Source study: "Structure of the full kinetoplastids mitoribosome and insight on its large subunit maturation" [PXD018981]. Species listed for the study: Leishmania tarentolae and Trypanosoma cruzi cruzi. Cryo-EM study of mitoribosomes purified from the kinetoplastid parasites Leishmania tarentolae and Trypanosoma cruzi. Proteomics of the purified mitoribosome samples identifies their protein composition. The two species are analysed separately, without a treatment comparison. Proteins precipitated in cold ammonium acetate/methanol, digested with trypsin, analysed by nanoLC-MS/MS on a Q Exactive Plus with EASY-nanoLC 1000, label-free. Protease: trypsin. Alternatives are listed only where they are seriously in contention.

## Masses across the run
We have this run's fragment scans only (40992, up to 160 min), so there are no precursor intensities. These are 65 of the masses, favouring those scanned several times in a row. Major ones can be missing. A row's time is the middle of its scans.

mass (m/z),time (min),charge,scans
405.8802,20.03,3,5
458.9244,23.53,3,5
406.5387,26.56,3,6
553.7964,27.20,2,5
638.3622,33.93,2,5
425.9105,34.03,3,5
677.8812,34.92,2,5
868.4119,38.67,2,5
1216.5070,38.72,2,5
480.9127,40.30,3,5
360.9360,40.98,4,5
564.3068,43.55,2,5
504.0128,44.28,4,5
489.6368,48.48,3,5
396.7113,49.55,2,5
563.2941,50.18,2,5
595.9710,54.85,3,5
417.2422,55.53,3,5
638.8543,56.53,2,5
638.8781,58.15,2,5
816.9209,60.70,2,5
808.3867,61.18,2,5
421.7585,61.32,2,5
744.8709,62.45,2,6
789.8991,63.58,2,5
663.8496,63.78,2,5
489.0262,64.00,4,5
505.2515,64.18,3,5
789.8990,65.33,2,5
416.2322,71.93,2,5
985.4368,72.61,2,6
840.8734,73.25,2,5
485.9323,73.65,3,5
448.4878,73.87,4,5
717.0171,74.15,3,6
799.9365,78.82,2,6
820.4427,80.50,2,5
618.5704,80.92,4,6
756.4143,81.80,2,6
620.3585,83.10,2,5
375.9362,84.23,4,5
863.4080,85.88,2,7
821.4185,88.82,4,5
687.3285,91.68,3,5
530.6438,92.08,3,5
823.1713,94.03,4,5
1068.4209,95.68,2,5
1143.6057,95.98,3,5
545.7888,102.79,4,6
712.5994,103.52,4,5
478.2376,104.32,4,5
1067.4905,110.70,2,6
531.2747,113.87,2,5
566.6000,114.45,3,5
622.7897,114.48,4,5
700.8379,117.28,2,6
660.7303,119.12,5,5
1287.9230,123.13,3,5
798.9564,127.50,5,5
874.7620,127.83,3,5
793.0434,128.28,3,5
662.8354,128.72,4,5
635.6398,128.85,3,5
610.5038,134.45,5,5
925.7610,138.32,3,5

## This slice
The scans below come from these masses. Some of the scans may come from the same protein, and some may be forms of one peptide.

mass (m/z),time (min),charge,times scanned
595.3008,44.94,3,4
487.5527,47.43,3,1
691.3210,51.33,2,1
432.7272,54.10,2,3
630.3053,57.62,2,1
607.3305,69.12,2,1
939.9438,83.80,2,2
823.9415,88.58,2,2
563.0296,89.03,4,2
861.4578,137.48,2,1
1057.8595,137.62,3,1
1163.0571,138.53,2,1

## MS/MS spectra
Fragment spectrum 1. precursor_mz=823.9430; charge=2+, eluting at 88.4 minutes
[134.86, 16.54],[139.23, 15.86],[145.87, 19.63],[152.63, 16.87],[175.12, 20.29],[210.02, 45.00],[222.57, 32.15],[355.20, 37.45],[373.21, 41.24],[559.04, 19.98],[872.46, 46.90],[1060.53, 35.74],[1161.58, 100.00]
Candidate: LTSAITSTGGIAAAEAGR (90%)
Ions assigned: {"175.12": "y1", "355.20": "b4-H2O", "373.21": "b4", "872.46": "y10", "1060.53": "y12", "1161.58": "y13"}

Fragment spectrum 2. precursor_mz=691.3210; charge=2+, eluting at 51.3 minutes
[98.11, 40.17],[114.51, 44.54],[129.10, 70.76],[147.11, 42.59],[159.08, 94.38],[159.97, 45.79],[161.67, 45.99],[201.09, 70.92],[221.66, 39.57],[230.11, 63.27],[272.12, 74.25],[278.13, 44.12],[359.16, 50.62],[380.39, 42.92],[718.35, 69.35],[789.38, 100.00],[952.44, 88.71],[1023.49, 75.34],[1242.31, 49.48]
Candidate: SAAEAYAQGESAAR (90%)
Ions assigned: {"159.08": "b2", "201.09": "internal AE", "230.11": "b3", "272.12": "internal AAE", "359.16": "b4", "718.35": "y7", "789.38": "y8", "952.44": "y9", "1023.49": "y10"}

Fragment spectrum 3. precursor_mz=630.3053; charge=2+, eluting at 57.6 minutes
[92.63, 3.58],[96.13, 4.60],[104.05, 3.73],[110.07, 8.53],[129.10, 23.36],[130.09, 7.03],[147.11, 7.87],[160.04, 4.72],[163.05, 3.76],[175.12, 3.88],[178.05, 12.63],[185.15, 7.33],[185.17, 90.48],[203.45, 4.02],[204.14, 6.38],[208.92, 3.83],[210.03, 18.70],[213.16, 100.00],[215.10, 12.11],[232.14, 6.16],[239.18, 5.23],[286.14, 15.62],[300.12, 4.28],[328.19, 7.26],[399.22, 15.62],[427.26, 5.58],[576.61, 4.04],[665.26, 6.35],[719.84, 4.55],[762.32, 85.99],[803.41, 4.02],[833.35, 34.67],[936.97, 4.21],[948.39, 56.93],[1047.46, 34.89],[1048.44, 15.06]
Candidate: VLVDAPC[Carbamidomethyl]SGEGR (99%)
Ions assigned: {"175.12": "y1", "185.17": "a2", "213.16": "b2", "215.10": "internal VD", "232.14": "y2", "286.14": "internal VDA", "328.19": "internal LVD", "399.22": "internal LVDA", "427.26": "b4", "665.26": "y6", "762.32": "y7", "833.35": "y8", "948.39": "y9", "1047.46": "y10"}

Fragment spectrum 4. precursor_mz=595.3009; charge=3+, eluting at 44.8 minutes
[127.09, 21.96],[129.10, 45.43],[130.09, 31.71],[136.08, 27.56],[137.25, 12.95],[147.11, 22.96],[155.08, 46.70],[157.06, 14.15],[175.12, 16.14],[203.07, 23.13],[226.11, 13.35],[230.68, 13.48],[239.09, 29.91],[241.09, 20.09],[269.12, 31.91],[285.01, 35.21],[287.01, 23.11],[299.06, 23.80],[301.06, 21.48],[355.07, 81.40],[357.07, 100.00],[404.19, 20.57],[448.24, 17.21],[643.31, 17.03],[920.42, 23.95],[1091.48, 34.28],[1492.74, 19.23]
Candidate: unidentified

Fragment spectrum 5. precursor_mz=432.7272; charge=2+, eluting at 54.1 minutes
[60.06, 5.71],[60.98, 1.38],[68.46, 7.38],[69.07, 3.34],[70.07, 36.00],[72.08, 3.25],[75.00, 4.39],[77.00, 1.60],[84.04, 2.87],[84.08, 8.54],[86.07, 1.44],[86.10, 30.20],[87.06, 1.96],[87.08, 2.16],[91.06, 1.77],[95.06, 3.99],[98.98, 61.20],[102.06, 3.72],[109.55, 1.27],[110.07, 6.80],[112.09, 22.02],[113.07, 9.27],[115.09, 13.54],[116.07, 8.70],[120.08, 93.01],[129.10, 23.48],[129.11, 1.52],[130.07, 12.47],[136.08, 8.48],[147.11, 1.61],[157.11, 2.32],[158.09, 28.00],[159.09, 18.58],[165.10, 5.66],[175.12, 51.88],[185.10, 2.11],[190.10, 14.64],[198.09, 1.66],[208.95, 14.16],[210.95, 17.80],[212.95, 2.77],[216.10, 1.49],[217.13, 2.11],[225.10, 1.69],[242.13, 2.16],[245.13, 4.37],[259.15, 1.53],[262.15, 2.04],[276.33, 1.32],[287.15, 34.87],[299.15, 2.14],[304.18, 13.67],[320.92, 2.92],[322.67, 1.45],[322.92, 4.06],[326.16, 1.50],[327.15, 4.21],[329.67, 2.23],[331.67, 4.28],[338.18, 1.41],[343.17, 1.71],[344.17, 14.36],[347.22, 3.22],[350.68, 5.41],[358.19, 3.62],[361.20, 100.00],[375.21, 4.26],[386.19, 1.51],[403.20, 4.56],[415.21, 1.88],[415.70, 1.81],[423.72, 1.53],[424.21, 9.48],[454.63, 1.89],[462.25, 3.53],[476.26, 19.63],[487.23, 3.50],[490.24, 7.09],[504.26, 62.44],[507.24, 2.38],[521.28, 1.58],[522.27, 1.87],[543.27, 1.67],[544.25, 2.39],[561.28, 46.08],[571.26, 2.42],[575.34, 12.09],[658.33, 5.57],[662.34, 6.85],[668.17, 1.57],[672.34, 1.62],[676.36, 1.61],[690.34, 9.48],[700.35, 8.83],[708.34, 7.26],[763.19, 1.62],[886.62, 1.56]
Candidate: no peptide assigned

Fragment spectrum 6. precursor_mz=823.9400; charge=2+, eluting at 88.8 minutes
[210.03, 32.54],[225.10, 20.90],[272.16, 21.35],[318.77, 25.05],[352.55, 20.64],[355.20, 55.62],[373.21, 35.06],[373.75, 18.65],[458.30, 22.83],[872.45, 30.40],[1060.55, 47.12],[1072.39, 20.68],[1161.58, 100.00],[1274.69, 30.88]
The same precursor as scan 1 and at about the same time. The peaks in common include that scan's b4, y10, y12 and y13.
Candidate: LTSAITSTGGIAAAEAGR (60%)
Ions assigned: {"272.16": "internal SAI", "355.20": "b4-H2O", "373.21": "b4", "872.45": "y10", "1060.55": "y12", "1161.58": "y13", "1274.69": "y14"}

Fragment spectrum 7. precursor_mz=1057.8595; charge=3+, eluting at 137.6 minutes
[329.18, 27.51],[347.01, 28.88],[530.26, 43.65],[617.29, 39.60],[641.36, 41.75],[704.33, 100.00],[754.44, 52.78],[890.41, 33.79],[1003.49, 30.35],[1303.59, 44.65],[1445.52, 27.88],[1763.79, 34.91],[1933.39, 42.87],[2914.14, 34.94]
Candidate: VSAALAQLPSLTDLATTGGTGGDALWSSPEER (90%)
Ions assigned: {"329.18": "b4", "530.26": "y4", "617.29": "y5", "641.36": "b7", "704.33": "y6", "754.44": "b8", "890.41": "y7", "1003.49": "y8", "1303.59": "y12"}

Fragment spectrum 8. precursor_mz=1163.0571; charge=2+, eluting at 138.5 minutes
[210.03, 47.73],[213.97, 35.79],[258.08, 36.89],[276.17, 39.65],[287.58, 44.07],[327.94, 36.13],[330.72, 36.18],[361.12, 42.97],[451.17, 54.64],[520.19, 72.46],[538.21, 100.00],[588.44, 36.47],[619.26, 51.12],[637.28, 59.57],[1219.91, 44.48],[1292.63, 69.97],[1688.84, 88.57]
Candidate: C[Pyro-carbamidomethyl]GLHSVPWLPPAMGAYTLDTR (35%)
Ions assigned: {"276.17": "y2", "451.17": "b4", "520.19": "b5-H2O", "538.21": "b5", "619.26": "b6-H2O", "637.28": "b6", "1292.63": "y12", "1688.84": "y15"}

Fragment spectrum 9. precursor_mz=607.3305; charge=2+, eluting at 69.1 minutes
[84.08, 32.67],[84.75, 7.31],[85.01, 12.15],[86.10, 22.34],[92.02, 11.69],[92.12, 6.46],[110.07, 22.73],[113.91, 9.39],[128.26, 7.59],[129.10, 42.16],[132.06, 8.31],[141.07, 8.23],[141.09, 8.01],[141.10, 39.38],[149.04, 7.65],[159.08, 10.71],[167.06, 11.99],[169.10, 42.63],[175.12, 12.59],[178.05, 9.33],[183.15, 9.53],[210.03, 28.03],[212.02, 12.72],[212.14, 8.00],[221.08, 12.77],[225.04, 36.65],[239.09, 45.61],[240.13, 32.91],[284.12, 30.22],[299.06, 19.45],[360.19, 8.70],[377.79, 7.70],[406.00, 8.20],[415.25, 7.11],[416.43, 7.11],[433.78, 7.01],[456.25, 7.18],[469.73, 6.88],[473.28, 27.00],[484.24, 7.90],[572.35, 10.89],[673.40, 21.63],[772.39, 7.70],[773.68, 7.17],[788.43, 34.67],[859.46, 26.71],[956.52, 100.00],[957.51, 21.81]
Candidate: ASVPADTVLANR (99%)
Ions assigned: {"86.10": "Imm-L/I", "141.07": "b2-H2O", "159.08": "b2", "175.12": "y1", "240.13": "b3-H2O", "284.12": "internal PAD", "360.19": "y3", "473.28": "y4", "484.24": "internal PADTV", "572.35": "y5", "673.40": "y6", "788.43": "y7", "859.46": "y8", "956.52": "y9"}

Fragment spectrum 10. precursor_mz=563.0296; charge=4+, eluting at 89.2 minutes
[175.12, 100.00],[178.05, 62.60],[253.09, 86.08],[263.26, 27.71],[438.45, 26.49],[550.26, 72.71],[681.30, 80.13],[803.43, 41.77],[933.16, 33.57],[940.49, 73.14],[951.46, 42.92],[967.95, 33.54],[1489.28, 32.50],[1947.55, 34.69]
Candidate: HDPSLMMGQQALHGSALQATR (90%)
Ions assigned: {"175.12": "y1", "253.09": "b2", "550.26": "b5", "681.30": "b6", "803.43": "y8", "940.49": "y9"}

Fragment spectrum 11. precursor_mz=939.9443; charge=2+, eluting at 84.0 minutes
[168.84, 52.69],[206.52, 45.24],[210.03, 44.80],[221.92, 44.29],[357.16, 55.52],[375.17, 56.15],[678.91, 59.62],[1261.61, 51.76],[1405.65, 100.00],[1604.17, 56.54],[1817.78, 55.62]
Candidate: C[Carbamidomethyl]TLVGSGC[Carbamidomethyl]VVANEAQASR (60%)
Ions assigned: {"357.16": "b3-H2O", "375.17": "b3", "1261.61": "y12", "1405.65": "y14"}

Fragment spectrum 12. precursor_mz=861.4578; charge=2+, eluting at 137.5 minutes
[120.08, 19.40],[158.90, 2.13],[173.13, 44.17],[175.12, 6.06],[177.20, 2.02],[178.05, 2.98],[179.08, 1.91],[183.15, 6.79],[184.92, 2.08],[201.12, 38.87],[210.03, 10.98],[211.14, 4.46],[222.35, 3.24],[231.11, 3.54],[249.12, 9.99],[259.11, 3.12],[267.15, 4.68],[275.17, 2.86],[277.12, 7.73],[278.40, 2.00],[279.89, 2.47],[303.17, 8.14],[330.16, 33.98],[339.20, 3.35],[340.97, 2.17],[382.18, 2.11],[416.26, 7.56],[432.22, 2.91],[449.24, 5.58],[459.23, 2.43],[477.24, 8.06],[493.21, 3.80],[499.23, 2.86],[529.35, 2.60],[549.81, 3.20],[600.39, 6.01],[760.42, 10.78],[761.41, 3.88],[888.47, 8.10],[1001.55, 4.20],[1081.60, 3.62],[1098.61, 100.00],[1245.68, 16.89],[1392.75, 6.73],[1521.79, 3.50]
Candidate: SIEFFPLQC[Carbamidomethyl]ALLQR (99%)
Ions assigned: {"120.08": "Imm-F", "173.13": "a2", "175.12": "y1", "183.15": "internal PL-CO", "201.12": "b2", "211.14": "internal PL", "249.12": "internal EF-CO", "259.11": "internal EF-H2O", "277.12": "internal EF", "303.17": "y2", "330.16": "b3", "339.20": "internal PLQ", "416.26": "y3", "449.24": "a4", "459.23": "b4-H2O", "477.24": "b4", "499.23": "internal PLQC[Carbamidomethyl]", "529.35": "y4", "549.81": "y9^2", "600.39": "y5", "760.42": "y6", "761.41": "y12^2", "888.47": "y7", "1001.55": "y8", "1081.60": "y9-NH3", "1098.61": "y9", "1245.68": "y10", "1392.75": "y11", "1521.79": "y12"}

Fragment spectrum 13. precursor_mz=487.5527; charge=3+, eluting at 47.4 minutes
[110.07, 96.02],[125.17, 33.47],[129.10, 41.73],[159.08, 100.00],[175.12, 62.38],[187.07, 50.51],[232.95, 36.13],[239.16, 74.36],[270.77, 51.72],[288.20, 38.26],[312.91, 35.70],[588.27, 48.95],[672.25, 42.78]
Candidate: DAVSSC[Carbamidomethyl]HSAEELR (90%)
Ions assigned: {"110.07": "Imm-H", "159.08": "a2", "175.12": "y1", "187.07": "b2", "288.20": "y2", "588.27": "y10^2"}

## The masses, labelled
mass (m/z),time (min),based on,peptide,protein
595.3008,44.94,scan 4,unknown,-
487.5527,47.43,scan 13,DAVSSC[Carbamidomethyl]HSAEELR,SAM-dependent MTase RsmB/NOP-type domain-containing protein (A0A640KE08)
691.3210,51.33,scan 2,SAAEAYAQGESAAR,SAM-dependent MTase RsmB/NOP-type domain-containing protein (A0A640KE08)
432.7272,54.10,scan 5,unknown,-
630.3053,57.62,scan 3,VLVDAPC[Carbamidomethyl]SGEGR,SAM-dependent MTase RsmB/NOP-type domain-containing protein (A0A640KE08)
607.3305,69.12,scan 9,ASVPADTVLANR,SAM-dependent MTase RsmB/NOP-type domain-containing protein (A0A640KE08)
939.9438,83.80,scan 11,C[Carbamidomethyl]TLVGSGC[Carbamidomethyl]VVANEAQASR (uncertain),"SAM-dependent MTase RsmB/NOP-type domain-containing protein (A0A640KE08), if the peptide is right"
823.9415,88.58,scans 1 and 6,LTSAITSTGGIAAAEAGR,SAM-dependent MTase RsmB/NOP-type domain-containing protein (A0A640KE08)
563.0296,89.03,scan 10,HDPSLMMGQQALHGSALQATR,SAM-dependent MTase RsmB/NOP-type domain-containing protein (A0A640KE08)
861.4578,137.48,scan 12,SIEFFPLQC[Carbamidomethyl]ALLQR,SAM-dependent MTase RsmB/NOP-type domain-containing protein (A0A640KE08)
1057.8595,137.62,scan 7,VSAALAQLPSLTDLATTGGTGGDALWSSPEER,SAM-dependent MTase RsmB/NOP-type domain-containing protein (A0A640KE08)
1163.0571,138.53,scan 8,C[Pyro-carbamidomethyl]GLHSVPWLPPAMGAYTLDTR (only a guess),"SAM-dependent MTase RsmB/NOP-type domain-containing protein (A0A640KE08), if the peptide is right"

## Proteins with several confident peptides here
- Scans 1, 2, 3, 7, 9, 10, 12 and 13: 8 peptides of SAM-dependent MTase RsmB/NOP-type domain-containing protein (LtaPh_1712800, A0A640KE08). These scans cover residues 113-125, 220-251, 361-372, 434-451, 528-539, 555-568, 655-668 and 1106-1126 of its 1172 residues. Scans 6, 8 and 11 may belong here too.